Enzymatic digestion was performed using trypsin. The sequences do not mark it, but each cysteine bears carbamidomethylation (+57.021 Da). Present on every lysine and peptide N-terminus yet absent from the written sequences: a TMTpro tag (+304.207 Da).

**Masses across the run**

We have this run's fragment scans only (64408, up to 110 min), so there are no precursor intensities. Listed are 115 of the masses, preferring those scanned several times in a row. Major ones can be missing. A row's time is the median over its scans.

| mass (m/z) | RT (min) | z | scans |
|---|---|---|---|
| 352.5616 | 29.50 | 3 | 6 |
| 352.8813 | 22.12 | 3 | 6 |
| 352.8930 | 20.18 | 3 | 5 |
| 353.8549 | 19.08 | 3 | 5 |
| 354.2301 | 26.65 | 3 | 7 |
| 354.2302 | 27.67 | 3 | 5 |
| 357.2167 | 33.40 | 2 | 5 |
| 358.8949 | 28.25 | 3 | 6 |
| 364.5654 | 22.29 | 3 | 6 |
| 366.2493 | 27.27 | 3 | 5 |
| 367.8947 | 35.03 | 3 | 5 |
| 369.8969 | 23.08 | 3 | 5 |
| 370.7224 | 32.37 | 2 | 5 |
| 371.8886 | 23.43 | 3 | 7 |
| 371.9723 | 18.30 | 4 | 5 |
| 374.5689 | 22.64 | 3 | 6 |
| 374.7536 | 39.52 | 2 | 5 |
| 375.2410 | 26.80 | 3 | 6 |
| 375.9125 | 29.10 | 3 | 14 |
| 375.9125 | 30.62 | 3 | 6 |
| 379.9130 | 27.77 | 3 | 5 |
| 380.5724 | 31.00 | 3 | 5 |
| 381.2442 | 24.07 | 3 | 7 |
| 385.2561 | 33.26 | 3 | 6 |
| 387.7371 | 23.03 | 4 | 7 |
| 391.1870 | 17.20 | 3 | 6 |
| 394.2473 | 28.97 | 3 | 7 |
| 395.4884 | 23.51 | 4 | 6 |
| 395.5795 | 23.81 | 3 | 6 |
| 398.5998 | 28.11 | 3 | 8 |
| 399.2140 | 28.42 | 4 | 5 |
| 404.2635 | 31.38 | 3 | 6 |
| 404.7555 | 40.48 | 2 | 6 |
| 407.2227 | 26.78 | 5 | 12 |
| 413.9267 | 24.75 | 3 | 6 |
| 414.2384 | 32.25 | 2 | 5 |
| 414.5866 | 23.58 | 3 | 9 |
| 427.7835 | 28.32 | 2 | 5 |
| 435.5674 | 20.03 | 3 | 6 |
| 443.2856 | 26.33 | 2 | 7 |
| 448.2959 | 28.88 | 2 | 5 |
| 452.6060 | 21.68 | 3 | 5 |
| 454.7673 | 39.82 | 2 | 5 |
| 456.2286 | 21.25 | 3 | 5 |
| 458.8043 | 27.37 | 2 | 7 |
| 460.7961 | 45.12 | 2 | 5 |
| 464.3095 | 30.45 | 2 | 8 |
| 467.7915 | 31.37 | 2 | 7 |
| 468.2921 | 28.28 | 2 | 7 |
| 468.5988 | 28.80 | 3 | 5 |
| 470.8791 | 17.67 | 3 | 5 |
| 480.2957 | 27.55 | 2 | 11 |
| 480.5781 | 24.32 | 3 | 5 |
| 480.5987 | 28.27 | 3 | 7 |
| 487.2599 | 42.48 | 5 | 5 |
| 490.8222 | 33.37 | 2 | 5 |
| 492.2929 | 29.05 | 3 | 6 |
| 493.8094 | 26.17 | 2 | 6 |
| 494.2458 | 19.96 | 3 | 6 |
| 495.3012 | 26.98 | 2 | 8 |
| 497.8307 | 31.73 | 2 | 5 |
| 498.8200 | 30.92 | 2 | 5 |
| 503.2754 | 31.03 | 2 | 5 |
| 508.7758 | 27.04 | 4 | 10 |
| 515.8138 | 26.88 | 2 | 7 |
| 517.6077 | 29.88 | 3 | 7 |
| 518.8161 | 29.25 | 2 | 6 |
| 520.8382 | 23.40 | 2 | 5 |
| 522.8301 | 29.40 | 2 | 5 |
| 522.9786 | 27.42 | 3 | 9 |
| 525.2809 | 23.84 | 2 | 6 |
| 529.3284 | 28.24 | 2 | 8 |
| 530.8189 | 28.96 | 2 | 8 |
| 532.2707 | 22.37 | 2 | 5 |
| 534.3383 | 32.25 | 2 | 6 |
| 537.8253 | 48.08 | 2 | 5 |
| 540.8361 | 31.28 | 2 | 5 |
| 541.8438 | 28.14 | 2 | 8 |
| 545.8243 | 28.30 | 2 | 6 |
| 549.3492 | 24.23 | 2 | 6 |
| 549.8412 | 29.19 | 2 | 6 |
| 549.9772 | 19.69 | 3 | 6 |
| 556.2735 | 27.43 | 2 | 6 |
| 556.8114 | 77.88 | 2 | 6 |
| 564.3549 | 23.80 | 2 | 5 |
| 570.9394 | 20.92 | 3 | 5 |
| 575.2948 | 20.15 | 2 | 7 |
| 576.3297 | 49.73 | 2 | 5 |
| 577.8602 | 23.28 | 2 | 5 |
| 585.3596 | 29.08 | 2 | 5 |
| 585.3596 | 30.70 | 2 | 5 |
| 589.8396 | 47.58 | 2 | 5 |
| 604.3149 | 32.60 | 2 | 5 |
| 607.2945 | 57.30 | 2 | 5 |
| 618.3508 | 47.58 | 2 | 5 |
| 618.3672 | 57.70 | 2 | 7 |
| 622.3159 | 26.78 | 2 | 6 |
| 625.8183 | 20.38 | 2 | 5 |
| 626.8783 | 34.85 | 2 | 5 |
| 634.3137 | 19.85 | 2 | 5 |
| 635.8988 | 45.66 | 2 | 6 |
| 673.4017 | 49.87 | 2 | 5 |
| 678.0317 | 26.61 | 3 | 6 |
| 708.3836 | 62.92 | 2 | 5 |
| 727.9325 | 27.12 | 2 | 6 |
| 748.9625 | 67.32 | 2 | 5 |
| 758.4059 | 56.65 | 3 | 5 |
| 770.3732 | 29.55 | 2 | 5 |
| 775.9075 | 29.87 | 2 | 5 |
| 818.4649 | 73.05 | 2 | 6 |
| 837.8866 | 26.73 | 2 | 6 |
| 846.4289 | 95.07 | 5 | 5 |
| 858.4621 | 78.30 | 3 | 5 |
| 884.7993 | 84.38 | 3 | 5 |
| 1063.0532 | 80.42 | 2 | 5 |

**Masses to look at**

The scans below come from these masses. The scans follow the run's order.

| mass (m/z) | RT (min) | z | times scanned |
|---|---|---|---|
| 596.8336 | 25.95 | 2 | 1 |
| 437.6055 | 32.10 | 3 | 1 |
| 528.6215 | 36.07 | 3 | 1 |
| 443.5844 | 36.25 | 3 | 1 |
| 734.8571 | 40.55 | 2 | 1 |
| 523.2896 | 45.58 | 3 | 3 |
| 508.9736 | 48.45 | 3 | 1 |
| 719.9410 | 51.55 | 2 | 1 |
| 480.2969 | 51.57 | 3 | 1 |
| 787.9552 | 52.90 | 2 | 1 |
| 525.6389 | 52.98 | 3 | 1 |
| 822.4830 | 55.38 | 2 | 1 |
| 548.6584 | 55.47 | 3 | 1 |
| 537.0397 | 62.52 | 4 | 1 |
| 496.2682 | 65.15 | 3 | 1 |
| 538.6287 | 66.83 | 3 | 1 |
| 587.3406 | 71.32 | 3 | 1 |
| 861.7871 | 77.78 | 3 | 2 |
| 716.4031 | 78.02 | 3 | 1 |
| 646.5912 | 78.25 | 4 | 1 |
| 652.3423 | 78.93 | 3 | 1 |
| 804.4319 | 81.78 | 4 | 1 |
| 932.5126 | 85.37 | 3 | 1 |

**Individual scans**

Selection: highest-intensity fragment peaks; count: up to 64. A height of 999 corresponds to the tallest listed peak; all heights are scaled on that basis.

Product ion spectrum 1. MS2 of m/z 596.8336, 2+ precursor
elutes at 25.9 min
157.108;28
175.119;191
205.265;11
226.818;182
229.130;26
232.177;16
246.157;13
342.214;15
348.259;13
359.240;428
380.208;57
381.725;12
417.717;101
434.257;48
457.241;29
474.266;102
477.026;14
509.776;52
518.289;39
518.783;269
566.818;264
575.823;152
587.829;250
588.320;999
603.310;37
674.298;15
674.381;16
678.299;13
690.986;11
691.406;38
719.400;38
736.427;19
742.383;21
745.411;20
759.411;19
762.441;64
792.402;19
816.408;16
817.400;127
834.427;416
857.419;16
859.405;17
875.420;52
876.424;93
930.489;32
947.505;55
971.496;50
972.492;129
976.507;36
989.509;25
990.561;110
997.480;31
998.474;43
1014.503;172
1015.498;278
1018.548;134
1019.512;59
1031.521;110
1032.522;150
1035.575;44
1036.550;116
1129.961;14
ID: EREDLAR
How sure: 0.99
Alternatives: nothing close
Annotated peaks: y1 at 175.119; y2 at 246.157; y3 at 359.240; y4 at 474.266; y5 at 603.310; y6 at 759.411; y6++ at 380.208; b1 at 434.257; b3 at 719.400; b4 at 834.427; b4++ at 417.717; b5 at 947.505; b6 at 1018.548; b6++ at 509.776; y1-H2O at 157.108; y2-NH3 at 229.130; y3-NH3 at 342.214; y4-NH3 at 457.241; y6-NH3 at 742.383; b4-NH3 at 817.400; b5-NH3 at 930.489; a3 at 691.406; prec-H2O++ at 587.829; prec-NH3++ at 588.320

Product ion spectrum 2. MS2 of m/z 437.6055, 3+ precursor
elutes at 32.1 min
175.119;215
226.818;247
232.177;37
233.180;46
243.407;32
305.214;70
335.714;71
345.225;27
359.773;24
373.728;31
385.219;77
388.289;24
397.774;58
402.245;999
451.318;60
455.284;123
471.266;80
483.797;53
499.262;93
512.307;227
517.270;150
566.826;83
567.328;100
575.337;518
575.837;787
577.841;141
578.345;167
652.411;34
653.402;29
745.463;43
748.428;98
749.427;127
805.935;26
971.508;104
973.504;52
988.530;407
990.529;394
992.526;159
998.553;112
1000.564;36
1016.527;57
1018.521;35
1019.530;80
ID: GKN(deam)GGIR
How sure: 0.99
Alternatives: nothing close
Annotated peaks: y1 at 175.119; y3 at 345.225; y4 at 402.245; y5 at 517.270; b2++ at 397.774; b3++ at 455.284; b4++ at 483.797; b5++ at 512.307; y4-NH3 at 385.219; whole tag at 305.214

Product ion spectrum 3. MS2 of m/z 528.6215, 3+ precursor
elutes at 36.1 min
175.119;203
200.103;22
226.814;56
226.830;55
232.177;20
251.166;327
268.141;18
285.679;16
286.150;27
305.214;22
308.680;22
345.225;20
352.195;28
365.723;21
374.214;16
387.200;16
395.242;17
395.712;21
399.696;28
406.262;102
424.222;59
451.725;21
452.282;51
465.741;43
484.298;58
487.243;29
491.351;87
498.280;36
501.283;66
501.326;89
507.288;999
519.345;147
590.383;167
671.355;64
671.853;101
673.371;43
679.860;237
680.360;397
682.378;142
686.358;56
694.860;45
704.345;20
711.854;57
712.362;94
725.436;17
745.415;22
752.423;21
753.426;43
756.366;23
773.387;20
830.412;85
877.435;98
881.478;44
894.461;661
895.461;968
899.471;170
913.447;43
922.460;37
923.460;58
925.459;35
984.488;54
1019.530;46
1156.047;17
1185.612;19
ID: TIAM(ox)GSSDGLRR
How sure: 0.99
Alternatives: nothing close
Annotated peaks: y1 at 175.119; y4 at 501.326; y4++ at 251.166; y5++ at 308.680; y6++ at 352.195; y7++ at 395.712; y8++ at 424.222; b1 at 406.262; b2 at 519.345; b3 at 590.383; b6 at 881.478; y4-NH3 at 484.298; y6-NH3 at 686.358; y7-NH3 at 773.387; y7-NH3++ at 387.200; y8-NH3 at 830.412; b8-CH4SO at 1019.530; a2 at 491.351; prec-CH4SO+++ at 507.288; whole tag at 305.214

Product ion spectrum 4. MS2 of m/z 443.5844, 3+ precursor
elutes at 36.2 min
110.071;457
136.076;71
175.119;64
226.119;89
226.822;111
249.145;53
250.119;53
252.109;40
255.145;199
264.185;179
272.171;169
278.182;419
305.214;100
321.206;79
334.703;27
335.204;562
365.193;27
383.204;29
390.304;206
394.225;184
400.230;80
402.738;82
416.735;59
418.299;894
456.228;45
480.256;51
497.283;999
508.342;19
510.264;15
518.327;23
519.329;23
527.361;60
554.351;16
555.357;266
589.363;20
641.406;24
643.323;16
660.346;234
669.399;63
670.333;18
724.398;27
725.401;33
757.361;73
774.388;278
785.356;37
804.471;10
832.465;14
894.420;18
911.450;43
ID: LHNYPQPR
How sure: 0.99
Alternatives: nothing close
Annotated peaks: y1 at 175.119; y2 at 272.171; y3 at 400.230; y4 at 497.283; y4++ at 249.145; y5 at 660.346; y6 at 774.388; y7 at 911.450; y7++ at 456.228; b1 at 418.299; b2 at 555.357; b2++ at 278.182; b3 at 669.399; b3++ at 335.204; b4 at 832.465; b4++ at 416.735; y2-NH3 at 255.145; y3-NH3 at 383.204; y4-NH3 at 480.256; y5-NH3 at 643.323; y6-NH3 at 757.361; y7-NH3 at 894.420; a1 at 390.304; a2 at 527.361; a3 at 641.406; a4 at 804.471; internal-PQ at 226.119; internal-HN at 252.109; imm H at 110.071; imm Y at 136.076; whole tag at 305.214

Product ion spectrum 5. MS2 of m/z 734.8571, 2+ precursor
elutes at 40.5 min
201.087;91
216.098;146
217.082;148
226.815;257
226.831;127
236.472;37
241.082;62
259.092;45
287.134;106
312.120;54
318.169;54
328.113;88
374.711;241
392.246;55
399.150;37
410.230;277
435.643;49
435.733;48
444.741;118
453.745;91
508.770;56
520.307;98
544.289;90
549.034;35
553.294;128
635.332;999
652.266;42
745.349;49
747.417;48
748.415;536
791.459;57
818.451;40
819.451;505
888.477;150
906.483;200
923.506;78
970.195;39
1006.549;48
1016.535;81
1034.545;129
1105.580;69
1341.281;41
ID: SQDLASQAEES
How sure: 0.99
Alternatives: nothing close
Annotated peaks: b1 at 392.246; b2 at 520.307; b3 at 635.332; b4 at 748.415; b5 at 819.451; b6 at 906.483; b7 at 1034.545; b8 at 1105.580; y2-H2O at 217.082; b6-H2O at 888.477; b7-H2O at 1016.535; a5 at 791.459; a7 at 1006.549; internal-AE at 201.087; internal-SQ at 216.098; internal-EE-H2O at 241.082; internal-EE at 259.092; internal-ASQ at 287.134

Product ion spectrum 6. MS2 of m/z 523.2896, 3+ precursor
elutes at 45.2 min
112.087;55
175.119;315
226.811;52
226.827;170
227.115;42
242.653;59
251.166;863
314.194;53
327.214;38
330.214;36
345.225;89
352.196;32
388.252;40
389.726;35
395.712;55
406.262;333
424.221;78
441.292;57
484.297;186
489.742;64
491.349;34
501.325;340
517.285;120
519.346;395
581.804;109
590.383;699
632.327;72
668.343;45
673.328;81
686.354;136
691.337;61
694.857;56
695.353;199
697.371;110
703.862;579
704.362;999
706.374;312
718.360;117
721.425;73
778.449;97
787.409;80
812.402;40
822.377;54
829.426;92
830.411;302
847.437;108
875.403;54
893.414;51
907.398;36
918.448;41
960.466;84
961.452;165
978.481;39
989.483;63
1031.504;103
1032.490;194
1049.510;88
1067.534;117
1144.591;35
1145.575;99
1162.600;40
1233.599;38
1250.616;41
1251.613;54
Against scan 3, this peptide measures about 16.00 Da lighter. Recurring here: that scan's b2, b3, y1, y4, y4++, y6++, y7++ and y8++.
ID: TIAMGSSDGLRR
How sure: 0.99
Alternatives: nothing close
Annotated peaks: y1 at 175.119; y4 at 501.325; y4++ at 251.166; y6++ at 352.196; y7++ at 395.712; y8 at 847.437; y8++ at 424.221; y9 at 978.481; y9++ at 489.742; y10 at 1049.510; y11 at 1162.600; y11++ at 581.804; b1 at 406.262; b2 at 519.346; b3 at 590.383; b4 at 721.425; b5 at 778.449; b8 at 1067.534; b11++ at 697.371; y2-NH3 at 314.194; y4-NH3 at 484.297; y4-NH3++ at 242.653; y6-NH3 at 686.354; y8-H2O at 829.426; y8-NH3 at 830.411; y9-H2O at 960.466; y9-NH3 at 961.452; y10-H2O at 1031.504; y10-NH3 at 1032.490; y11-H2O at 1144.591; y11-NH3 at 1145.575; a2 at 491.349; prec-H2O+++ at 517.285; internal-GLR at 327.214; imm R-NH3 at 112.087

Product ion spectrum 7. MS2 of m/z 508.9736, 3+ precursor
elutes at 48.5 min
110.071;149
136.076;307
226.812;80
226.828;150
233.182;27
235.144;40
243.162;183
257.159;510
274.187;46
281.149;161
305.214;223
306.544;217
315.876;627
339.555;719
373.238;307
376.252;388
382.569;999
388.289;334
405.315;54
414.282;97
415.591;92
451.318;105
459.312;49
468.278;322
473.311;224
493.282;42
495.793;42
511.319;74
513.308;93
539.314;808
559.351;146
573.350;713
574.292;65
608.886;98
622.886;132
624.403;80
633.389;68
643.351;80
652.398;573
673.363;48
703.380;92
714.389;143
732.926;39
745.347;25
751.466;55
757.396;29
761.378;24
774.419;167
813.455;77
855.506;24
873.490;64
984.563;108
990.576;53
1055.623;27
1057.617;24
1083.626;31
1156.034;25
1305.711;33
ID: AHKAEVYV
How sure: 0.50
Alternatives: nothing close
Annotated peaks: y2 at 281.149; b1 at 376.252; b2 at 513.308; b2++ at 257.159; b3++ at 473.311; b5++ at 573.350; b6++ at 622.886; internal-KAE at 633.389; imm H at 110.071; imm Y at 136.076; whole tag at 305.214

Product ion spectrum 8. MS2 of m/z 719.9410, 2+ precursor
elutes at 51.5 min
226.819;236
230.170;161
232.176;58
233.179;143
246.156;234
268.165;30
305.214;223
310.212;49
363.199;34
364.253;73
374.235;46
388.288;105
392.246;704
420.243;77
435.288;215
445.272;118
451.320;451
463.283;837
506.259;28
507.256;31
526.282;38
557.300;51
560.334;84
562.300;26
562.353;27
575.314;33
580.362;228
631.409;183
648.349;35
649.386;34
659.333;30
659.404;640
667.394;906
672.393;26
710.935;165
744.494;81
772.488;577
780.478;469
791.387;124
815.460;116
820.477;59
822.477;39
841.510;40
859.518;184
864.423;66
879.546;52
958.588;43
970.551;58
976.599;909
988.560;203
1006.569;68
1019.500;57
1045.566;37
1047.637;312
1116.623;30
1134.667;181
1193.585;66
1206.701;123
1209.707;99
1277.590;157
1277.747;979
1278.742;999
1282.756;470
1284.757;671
ID: SAPVISEK
How sure: 0.99
Alternatives: nothing close
Annotated peaks: y1 at 451.320; y2 at 580.362; y3 at 667.394; y4 at 780.478; y5 at 879.546; y6 at 976.599; y7 at 1047.637; b1 at 392.246; b2 at 463.283; b3 at 560.334; b4 at 659.404; b5 at 772.488; b6 at 859.518; b7 at 988.560; y2-H2O at 562.353; y3-H2O at 649.386; y6-H2O at 958.588; b2-H2O at 445.272; b6-H2O at 841.510; b7-H2O at 970.551; a1 at 364.253; a2 at 435.288; a4 at 631.409; a5 at 744.494; prec-H2O++ at 710.935; internal-APV at 268.165; internal-PVI at 310.212; whole tag at 305.214
Further peaks fit a co-eluting peptide: DIDSEITDAR (2+, m/z 719.87): y2 at 246.156; y5 at 575.314; b3 at 648.349; y7 at 791.387; b5 at 864.423; y9 at 1019.500; b8 at 1193.585

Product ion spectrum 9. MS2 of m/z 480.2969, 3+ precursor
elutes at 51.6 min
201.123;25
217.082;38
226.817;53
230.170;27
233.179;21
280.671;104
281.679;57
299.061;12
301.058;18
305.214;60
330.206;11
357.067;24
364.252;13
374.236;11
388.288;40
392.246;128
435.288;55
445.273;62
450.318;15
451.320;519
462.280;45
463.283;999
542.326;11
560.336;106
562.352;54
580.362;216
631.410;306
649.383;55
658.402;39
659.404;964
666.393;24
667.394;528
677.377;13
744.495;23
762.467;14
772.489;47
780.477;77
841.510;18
The same neutral mass as scan 8, at another charge and at about the same time. The peaks in common include scan 8's b2, b3, b4, b5, y1, y2, y3 and y4.
ID: SAPVISEK
How sure: 0.99
Alternatives: nothing close
Annotated peaks: y1 at 451.320; y2 at 580.362; y3 at 667.394; y4 at 780.477; b1 at 392.246; b2 at 463.283; b3 at 560.336; b4 at 659.404; b5 at 772.489; y2-H2O at 562.352; y2-H2O++ at 281.679; y3-H2O at 649.383; y4-H2O at 762.467; b2-H2O at 445.273; b3-H2O at 542.326; b6-H2O at 841.510; a1 at 364.252; a2 at 435.288; a4 at 631.410; a5 at 744.495; internal-IS at 201.123; internal-SE at 217.082; whole tag at 305.214

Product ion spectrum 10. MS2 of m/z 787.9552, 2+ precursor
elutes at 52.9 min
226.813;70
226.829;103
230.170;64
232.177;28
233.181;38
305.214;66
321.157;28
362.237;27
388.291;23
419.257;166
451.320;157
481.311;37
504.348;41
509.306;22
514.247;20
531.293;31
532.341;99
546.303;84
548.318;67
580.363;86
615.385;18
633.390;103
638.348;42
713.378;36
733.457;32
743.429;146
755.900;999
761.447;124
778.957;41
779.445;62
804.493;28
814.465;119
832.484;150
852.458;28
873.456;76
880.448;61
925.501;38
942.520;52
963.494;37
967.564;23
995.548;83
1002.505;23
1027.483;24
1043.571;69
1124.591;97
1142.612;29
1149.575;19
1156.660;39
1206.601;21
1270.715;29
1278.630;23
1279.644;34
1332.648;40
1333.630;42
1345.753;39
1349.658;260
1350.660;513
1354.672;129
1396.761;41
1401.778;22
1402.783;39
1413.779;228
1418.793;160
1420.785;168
ID: NLTQAYEK
How sure: 0.99
Alternatives: nothing close
Annotated peaks: y1 at 451.320; y2 at 580.363; y3 at 743.429; y4 at 814.465; y5 at 942.520; y6 at 1043.571; y7 at 1156.660; b1 at 419.257; b2 at 532.341; b3 at 633.390; b4 at 761.447; b5 at 832.484; b6 at 995.548; b7 at 1124.591; y5-NH3 at 925.501; a2 at 504.348; a4 at 733.457; a5 at 804.493; prec-H2O++ at 778.957; prec-NH3++ at 779.445; whole tag at 305.214
Further peaks fit a co-eluting peptide: GFEGGQM(ox)PLYR (2+, m/z 787.90): b2 at 509.306; y4 at 548.318; b3 at 638.348; b6 at 880.448; b7 at 1027.483

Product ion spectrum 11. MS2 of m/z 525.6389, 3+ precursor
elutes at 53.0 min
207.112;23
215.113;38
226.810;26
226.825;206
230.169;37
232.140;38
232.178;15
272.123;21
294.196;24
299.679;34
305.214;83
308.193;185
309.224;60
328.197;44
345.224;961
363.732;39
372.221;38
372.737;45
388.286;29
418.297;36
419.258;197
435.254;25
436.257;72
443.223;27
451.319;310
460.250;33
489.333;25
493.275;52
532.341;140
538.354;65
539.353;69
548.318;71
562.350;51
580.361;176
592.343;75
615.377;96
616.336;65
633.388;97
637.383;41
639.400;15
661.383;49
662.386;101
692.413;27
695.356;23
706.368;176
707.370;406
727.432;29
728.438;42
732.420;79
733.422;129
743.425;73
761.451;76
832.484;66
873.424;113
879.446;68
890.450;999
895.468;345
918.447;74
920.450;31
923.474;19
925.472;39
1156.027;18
Same neutral mass as scan 10, in a different charge state and at about the same time. Recurring here: that scan's b1, b2, b3, b4, b5, y1, y2 and y3.
ID: NLTQAYEK
How sure: 0.99
Alternatives: nothing close
Annotated peaks: y1 at 451.319; y2 at 580.361; y3 at 743.425; b1 at 419.258; b2 at 532.341; b3 at 633.388; b4 at 761.451; b5 at 832.484; y2-H2O at 562.350; b3-H2O at 615.377; whole tag at 305.214

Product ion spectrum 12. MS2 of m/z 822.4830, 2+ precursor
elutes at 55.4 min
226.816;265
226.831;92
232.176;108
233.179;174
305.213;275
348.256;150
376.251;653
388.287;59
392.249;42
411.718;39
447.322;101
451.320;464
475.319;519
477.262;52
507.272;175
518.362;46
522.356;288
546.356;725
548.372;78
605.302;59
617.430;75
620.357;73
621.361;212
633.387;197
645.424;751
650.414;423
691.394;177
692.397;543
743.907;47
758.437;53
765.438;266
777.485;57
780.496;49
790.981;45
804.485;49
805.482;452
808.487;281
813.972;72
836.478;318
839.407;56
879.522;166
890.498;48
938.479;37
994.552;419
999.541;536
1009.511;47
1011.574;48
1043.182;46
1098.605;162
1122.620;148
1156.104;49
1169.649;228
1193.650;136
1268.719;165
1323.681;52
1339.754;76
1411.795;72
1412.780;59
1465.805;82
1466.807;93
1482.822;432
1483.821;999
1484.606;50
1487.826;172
ID: AVAVYADQAK
How sure: 0.99
Alternatives: nothing close
Annotated peaks: y1 at 451.320; y2 at 522.356; y3 at 650.414; y4 at 765.438; y5 at 836.478; y6 at 999.541; y7 at 1098.605; y8 at 1169.649; y9 at 1268.719; b1 at 376.251; b2 at 475.319; b3 at 546.356; b4 at 645.424; b5 at 808.487; b6 at 879.522; b7 at 994.552; b9 at 1193.650; y3-NH3 at 633.387; a1 at 348.256; a2 at 447.322; a3 at 518.362; a4 at 617.430; a5 at 780.496; prec-NH3++ at 813.972; whole tag at 305.213

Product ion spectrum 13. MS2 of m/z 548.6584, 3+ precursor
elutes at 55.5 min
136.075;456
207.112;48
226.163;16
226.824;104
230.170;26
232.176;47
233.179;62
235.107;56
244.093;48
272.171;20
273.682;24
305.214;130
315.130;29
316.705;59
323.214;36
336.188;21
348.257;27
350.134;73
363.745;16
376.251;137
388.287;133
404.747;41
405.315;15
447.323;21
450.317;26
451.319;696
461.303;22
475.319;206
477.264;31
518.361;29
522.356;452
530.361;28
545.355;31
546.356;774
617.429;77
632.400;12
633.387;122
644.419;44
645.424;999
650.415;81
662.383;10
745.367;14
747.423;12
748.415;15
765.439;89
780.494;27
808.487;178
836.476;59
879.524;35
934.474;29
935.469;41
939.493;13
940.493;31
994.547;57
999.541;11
The same neutral mass as scan 12, at another charge and at about the same time. The peaks in common include scan 12's b6, b7, y1, y2, y3, y4, y5 and y6.
ID: AVAVYADQAK
How sure: 0.99
Alternatives: nothing close
Annotated peaks: y1 at 451.319; y1++ at 226.163; y2 at 522.356; y3 at 650.415; y4 at 765.439; y5 at 836.476; y6 at 999.541; b1 at 376.251; b2 at 475.319; b3 at 546.356; b4 at 645.424; b5 at 808.487; b6 at 879.524; b7 at 994.547; y3-H2O at 632.400; y3-NH3 at 633.387; y4-H2O at 747.423; y4-NH3 at 748.415; a1 at 348.257; a2 at 447.323; a3 at 518.361; a4 at 617.429; a5 at 780.494; internal-YA-CO at 207.112; internal-YA at 235.107; internal-DQ at 244.093; internal-ADQ at 315.130; internal-YAD at 350.134; imm Y at 136.075; whole tag at 305.214

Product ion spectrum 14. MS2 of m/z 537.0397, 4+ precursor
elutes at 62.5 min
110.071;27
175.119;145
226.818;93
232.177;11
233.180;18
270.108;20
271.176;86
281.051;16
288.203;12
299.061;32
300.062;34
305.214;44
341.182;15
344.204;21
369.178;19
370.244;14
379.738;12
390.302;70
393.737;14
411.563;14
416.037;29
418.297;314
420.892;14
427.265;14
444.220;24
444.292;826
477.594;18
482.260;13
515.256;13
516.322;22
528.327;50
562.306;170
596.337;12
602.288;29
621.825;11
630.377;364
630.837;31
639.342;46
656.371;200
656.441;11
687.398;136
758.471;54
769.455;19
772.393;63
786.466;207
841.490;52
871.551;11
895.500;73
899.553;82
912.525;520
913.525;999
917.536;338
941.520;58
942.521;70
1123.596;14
ID: RYAEIADHLGLSAPGDR
How sure: 0.90
Alternatives: nothing close
Annotated peaks: y1 at 175.119; y4 at 444.220; y5 at 515.256; y6 at 602.288; y8 at 772.393; b7 at 1123.596; b7++ at 562.306; b8++ at 630.837; b8+++ at 420.892; b10+++ at 477.594; b8-H2O++ at 621.825; imm H at 110.071; whole tag at 305.214

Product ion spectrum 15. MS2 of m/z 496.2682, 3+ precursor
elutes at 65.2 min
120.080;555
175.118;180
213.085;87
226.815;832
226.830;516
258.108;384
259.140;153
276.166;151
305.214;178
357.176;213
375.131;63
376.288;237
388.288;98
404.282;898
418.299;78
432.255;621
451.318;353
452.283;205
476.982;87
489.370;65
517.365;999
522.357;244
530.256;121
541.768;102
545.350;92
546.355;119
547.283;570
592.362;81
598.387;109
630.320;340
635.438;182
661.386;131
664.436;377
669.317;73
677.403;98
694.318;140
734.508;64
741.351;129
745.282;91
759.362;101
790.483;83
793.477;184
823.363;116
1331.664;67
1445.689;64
ID: VLFEM(ox)N(deam)GVTR
How sure: 0.99
Alternatives: nothing close
Annotated peaks: y1 at 175.118; y2 at 276.166; y4 at 432.255; y5 at 547.283; y6 at 694.318; y7 at 823.363; b1 at 404.282; b2 at 517.365; b3 at 664.436; b4 at 793.477; y2-NH3 at 259.140; y5-NH3 at 530.256; y6-CH4SO at 630.320; y7-CH4SO at 759.362; a1 at 376.288; a2 at 489.370; imm F at 120.080; whole tag at 305.214

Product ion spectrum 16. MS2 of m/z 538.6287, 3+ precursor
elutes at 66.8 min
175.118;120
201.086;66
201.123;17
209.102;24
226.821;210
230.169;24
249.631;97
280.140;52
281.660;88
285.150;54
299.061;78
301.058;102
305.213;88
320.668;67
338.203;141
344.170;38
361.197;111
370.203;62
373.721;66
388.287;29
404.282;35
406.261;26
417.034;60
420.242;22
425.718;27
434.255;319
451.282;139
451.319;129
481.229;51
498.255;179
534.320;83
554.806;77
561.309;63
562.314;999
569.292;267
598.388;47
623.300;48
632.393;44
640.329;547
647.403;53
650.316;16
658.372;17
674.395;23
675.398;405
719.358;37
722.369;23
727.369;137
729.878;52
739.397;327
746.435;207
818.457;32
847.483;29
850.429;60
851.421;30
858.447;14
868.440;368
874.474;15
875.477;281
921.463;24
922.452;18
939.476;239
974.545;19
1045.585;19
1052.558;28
ID: EQLAEVAAHWR
How sure: 0.99
Alternatives: nothing close
Annotated peaks: y1 at 175.118; y2 at 361.197; y3 at 498.255; y3++ at 249.631; y4 at 569.292; y4++ at 285.150; y5 at 640.329; y5++ at 320.668; y6 at 739.397; y6++ at 370.203; y7 at 868.440; y8 at 939.476; y9 at 1052.558; b1 at 434.255; b2 at 562.314; b3 at 675.398; b4 at 746.435; b5 at 875.477; b6 at 974.545; b7 at 1045.585; y2-NH3 at 344.170; y3-NH3 at 481.229; y5-NH3 at 623.300; y6-NH3 at 722.369; y7-H2O at 850.429; y7-NH3 at 851.421; y7-H2O++ at 425.718; y8-H2O at 921.463; y8-NH3 at 922.452; b3-NH3 at 658.372; b5-NH3 at 858.447; a1 at 406.261; a2 at 534.320; a3 at 647.403; a5 at 847.483; internal-AE at 201.086; internal-AH at 209.102; internal-AAH at 280.140; whole tag at 305.213

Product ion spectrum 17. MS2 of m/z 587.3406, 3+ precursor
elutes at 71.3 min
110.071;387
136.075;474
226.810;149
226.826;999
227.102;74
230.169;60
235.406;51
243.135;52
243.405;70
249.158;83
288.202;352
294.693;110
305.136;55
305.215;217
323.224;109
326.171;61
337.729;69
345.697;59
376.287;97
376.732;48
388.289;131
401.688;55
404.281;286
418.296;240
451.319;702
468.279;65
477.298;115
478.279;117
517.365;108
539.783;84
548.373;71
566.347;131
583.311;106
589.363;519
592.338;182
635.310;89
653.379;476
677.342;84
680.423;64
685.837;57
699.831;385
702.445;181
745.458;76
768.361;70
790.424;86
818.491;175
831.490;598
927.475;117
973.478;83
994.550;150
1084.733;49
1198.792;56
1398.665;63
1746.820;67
ID: IGNIEYISDK
How sure: 0.99
Alternatives: nothing close
Annotated peaks: y1 at 451.319; y2 at 566.347; y3 at 653.379; b1 at 418.296; b3 at 589.363; b4 at 702.445; b5 at 831.490; b6 at 994.550; imm Y at 136.075; whole tag at 305.215

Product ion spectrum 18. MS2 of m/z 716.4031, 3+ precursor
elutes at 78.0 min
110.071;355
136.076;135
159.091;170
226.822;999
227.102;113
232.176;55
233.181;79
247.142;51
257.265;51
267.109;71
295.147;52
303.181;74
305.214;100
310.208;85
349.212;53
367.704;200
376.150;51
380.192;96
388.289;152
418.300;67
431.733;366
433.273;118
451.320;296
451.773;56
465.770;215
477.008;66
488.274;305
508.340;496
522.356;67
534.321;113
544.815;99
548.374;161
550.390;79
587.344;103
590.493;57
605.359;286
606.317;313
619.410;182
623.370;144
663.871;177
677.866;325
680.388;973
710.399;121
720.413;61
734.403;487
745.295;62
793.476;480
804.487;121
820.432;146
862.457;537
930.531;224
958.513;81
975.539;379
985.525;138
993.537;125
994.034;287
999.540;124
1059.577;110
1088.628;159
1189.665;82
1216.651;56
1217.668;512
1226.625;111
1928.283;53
ID: GATAEQLLEHLGNGK as its M+1 isotope
How sure: 0.90
Alternatives: nothing close
Annotated peaks: y1 at 451.320; y2 at 508.340; b2 at 433.273; b3 at 534.321; b4 at 605.359; b5 at 734.403; b6 at 862.457; b7 at 975.539; b8 at 1088.628; b9 at 1217.668; b10++ at 677.866; y3-NH3++ at 303.181; b4-H2O at 587.344; b7-NH3 at 958.513; prec-NH3+++ at 710.399; internal-LEH at 380.192; imm H at 110.071; whole tag at 305.214

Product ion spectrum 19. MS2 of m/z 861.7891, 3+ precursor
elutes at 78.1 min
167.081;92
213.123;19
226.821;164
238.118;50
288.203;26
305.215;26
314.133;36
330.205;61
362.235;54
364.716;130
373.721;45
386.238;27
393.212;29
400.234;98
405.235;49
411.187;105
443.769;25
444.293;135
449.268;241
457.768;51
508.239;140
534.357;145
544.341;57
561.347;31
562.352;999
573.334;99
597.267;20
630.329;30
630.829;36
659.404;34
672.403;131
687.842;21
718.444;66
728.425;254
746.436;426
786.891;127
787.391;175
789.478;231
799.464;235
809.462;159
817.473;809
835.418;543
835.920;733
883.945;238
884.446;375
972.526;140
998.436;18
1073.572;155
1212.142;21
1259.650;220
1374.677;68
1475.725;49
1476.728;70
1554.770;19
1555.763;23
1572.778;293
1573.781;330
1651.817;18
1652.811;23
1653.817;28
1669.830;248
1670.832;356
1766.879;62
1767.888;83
ID: GSLPSAPPPTDWTYHVEGVLR
How sure: 0.99
Alternatives: nothing close
Annotated peaks: y2 at 288.203; y4 at 444.293; y5 at 573.334; y6 at 672.403; y7 at 809.462; y7++ at 405.235; y8 at 972.526; y9 at 1073.572; y10 at 1259.650; y10++ at 630.329; y11 at 1374.677; y11++ at 687.842; y12 at 1475.725; y13 at 1572.778; y13++ at 786.891; y14 at 1669.830; y14++ at 835.418; y15 at 1766.879; y15++ at 883.945; b1 at 362.235; b2 at 449.268; b3 at 562.352; b4 at 659.404; b5 at 746.436; b6 at 817.473; y13-H2O at 1554.770; y13-NH3 at 1555.763; y14-H2O at 1651.817; y14-NH3 at 1652.811; b3-H2O at 544.341; b5-H2O at 728.425; b6-H2O at 799.464; a3 at 534.357; a5 at 718.444; a6 at 789.478; internal-PTD at 314.133; internal-PPPT at 393.212; internal-PPTD at 411.187; internal-PPPTD at 508.239; internal-PPTDW at 597.267; whole tag at 305.215; y10++ isotope at 630.829; y13++ isotope at 787.391; y14++ isotope at 835.920; y15++ isotope at 884.446; y12 isotope at 1476.728; y13 isotope at 1573.781; y14-NH3 isotope at 1653.817; y14 isotope at 1670.832; y15 isotope at 1767.888

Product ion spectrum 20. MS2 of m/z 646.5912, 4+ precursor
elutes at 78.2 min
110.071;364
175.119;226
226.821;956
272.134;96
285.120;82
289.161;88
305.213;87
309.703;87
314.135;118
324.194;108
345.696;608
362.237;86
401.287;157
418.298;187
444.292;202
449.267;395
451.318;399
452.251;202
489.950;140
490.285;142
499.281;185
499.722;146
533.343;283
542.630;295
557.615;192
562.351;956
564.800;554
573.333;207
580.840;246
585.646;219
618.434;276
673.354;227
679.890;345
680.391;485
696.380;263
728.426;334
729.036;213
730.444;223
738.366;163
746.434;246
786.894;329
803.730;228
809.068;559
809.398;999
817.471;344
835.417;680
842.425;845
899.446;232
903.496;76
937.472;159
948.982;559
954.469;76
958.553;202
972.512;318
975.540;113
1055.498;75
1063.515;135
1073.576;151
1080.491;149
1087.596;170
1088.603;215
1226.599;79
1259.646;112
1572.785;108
The same neutral mass as scan 19, in a different charge state and at about the same time. The peaks in common include that scan's b6, y4, y5, y9, y10, y13, y13++ and y14++.
ID: GSLPSAPPPTDWTYHVEGVLR
How sure: 0.99
Alternatives: nothing close
Annotated peaks: y1 at 175.119; y4 at 444.292; y5 at 573.333; y9 at 1073.576; y10 at 1259.646; y12++ at 738.366; y13 at 1572.785; y13++ at 786.894; y14++ at 835.417; b1 at 362.237; b2 at 449.267; b3 at 562.351; b5 at 746.434; b6 at 817.471; y17-NH3++ at 954.469; b5-H2O at 728.426; internal-PTD at 314.135; imm H at 110.071; whole tag at 305.213
Further peaks fit a co-eluting peptide: GERPFVLGPTHEEVITDLIR (4+, m/z 646.36): y3 at 401.287; y6 at 730.444; y8 at 958.553; y9 at 1087.596

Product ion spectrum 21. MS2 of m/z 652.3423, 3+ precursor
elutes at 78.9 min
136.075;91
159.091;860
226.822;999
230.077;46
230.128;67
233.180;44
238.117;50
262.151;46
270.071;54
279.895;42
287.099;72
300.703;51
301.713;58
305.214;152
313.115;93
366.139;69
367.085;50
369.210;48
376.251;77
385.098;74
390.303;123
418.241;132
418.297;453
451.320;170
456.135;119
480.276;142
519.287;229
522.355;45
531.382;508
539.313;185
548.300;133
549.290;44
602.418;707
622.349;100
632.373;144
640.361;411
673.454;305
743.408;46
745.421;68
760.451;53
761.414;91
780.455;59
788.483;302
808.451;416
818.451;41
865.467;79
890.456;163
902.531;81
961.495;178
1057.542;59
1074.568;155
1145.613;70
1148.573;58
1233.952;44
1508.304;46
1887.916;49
ID: AYTPAWAEQ(deam)ITGVSR
How sure: 0.99
Alternatives: nothing close
Annotated peaks: y2 at 262.151; y4 at 418.241; y5 at 519.287; y6 at 632.373; y7 at 761.414; y8 at 890.456; y9 at 961.495; b1 at 376.251; b2 at 539.313; b3 at 640.361; b5 at 808.451; y7-H2O at 743.408; b3-H2O at 622.349; a5 at 780.455; imm Y at 136.075; imm W at 159.091; whole tag at 305.214

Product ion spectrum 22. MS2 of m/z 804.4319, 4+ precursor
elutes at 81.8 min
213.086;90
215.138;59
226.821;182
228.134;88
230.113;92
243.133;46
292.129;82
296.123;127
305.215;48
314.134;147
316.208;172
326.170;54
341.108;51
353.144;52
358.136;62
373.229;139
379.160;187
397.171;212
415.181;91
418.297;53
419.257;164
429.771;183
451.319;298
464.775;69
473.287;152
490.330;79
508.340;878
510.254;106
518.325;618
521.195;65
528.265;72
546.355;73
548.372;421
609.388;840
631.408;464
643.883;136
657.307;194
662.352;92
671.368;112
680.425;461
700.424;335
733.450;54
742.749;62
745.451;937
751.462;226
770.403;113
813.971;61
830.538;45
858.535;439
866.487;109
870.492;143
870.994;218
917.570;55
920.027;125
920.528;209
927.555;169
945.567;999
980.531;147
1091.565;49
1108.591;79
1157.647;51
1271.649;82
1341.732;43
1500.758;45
ID: NVLNLSPDTTIEITQYQNDAATGK
How sure: 0.99
Alternatives: nothing close
Annotated peaks: y1 at 451.319; y2 at 508.340; y3 at 609.388; y4 at 680.425; y5 at 751.462; y6 at 866.487; y7 at 980.531; y8 at 1108.591; y9 at 1271.649; y11 at 1500.758; b1 at 419.257; b2 at 518.325; b3 at 631.408; b4 at 745.451; b5 at 858.535; b6 at 945.567; b8 at 1157.647; y5-H2O at 733.450; y8-NH3 at 1091.565; b6-H2O at 927.555; b10-H2O at 1341.732; a2 at 490.330; a5 at 830.538; a6 at 917.570; internal-PD at 213.086; internal-TI at 215.138; internal-LN at 228.134; internal-TQ at 230.113; internal-IE at 243.133; internal-QY at 292.129; internal-PDT-H2O at 296.123; internal-PDT at 314.134; internal-QND at 358.136; internal-PDTT at 415.181; internal-YQND at 521.195; internal-PDTTI at 528.265; internal-PDTTIE at 657.307; whole tag at 305.215

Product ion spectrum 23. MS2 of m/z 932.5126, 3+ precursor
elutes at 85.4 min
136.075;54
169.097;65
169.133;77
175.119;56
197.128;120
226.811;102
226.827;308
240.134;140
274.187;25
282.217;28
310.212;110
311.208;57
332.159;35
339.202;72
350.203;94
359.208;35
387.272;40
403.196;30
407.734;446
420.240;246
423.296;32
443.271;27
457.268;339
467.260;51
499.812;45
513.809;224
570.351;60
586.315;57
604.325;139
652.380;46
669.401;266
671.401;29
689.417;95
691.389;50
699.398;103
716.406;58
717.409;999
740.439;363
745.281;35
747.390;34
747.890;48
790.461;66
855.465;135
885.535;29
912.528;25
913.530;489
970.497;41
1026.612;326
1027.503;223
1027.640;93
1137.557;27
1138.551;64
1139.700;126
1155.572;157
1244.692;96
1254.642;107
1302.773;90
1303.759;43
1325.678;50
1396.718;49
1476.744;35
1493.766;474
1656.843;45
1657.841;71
ID: DPSLPVIIYPAAVQGDDAPGQIVR
How sure: 0.99
Alternatives: nothing close
Annotated peaks: y1 at 175.119; y2 at 274.187; y3 at 387.272; y6 at 669.401; y7 at 740.439; y8 at 855.465; y9 at 970.497; y11 at 1155.572; y12 at 1254.642; y13 at 1325.678; y14 at 1396.718; y15 at 1493.766; y15++ at 747.390; y16 at 1656.843; b1 at 420.240; b3 at 604.325; b4 at 717.409; b6 at 913.530; b7 at 1026.612; b8 at 1139.700; y6-NH3 at 652.380; y11-H2O at 1137.557; y11-NH3 at 1138.551; y15-NH3 at 1476.744; b3-H2O at 586.315; b4-H2O at 699.398; a4 at 689.417; a6 at 885.535; internal-PA at 169.097; internal-PV-CO at 169.133; internal-PV at 197.128; internal-PAA at 240.134; internal-LPV at 310.212; internal-YPA at 332.159; internal-PAAV at 339.202; internal-YPAA at 403.196; internal-LPVI at 423.296; internal-PAAVQ at 467.260; imm Y at 136.075; y15++ isotope at 747.890; y16 isotope at 1657.841

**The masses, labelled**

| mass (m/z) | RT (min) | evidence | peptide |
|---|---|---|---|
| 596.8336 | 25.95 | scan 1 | EREDLAR |
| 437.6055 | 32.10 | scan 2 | GKN(deam)GGIR |
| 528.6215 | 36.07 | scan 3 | TIAM(ox)GSSDGLRR |
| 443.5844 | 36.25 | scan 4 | LHNYPQPR |
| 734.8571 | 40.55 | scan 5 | SQDLASQAEES |
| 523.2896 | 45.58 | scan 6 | TIAMGSSDGLRR |
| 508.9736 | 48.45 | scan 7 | AHKAEVYV (uncertain) |
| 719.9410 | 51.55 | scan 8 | SAPVISEK |
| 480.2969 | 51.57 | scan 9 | SAPVISEK |
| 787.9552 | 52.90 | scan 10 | NLTQAYEK |
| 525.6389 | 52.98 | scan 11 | NLTQAYEK |
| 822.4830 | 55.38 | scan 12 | AVAVYADQAK |
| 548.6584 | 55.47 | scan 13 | AVAVYADQAK |
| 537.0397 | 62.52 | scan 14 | RYAEIADHLGLSAPGDR |
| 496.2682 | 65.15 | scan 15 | VLFEM(ox)N(deam)GVTR |
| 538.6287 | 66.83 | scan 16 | EQLAEVAAHWR |
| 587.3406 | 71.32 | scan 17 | IGNIEYISDK |
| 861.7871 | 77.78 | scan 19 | GSLPSAPPPTDWTYHVEGVLR |
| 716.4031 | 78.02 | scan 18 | GATAEQLLEHLGNGK as its M+1 isotope |
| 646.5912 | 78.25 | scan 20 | GSLPSAPPPTDWTYHVEGVLR |
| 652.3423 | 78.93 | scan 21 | AYTPAWAEQ(deam)ITGVSR |
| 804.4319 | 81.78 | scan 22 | NVLNLSPDTTIEITQYQNDAATGK |
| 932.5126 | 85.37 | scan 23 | DPSLPVIIYPAAVQGDDAPGQIVR |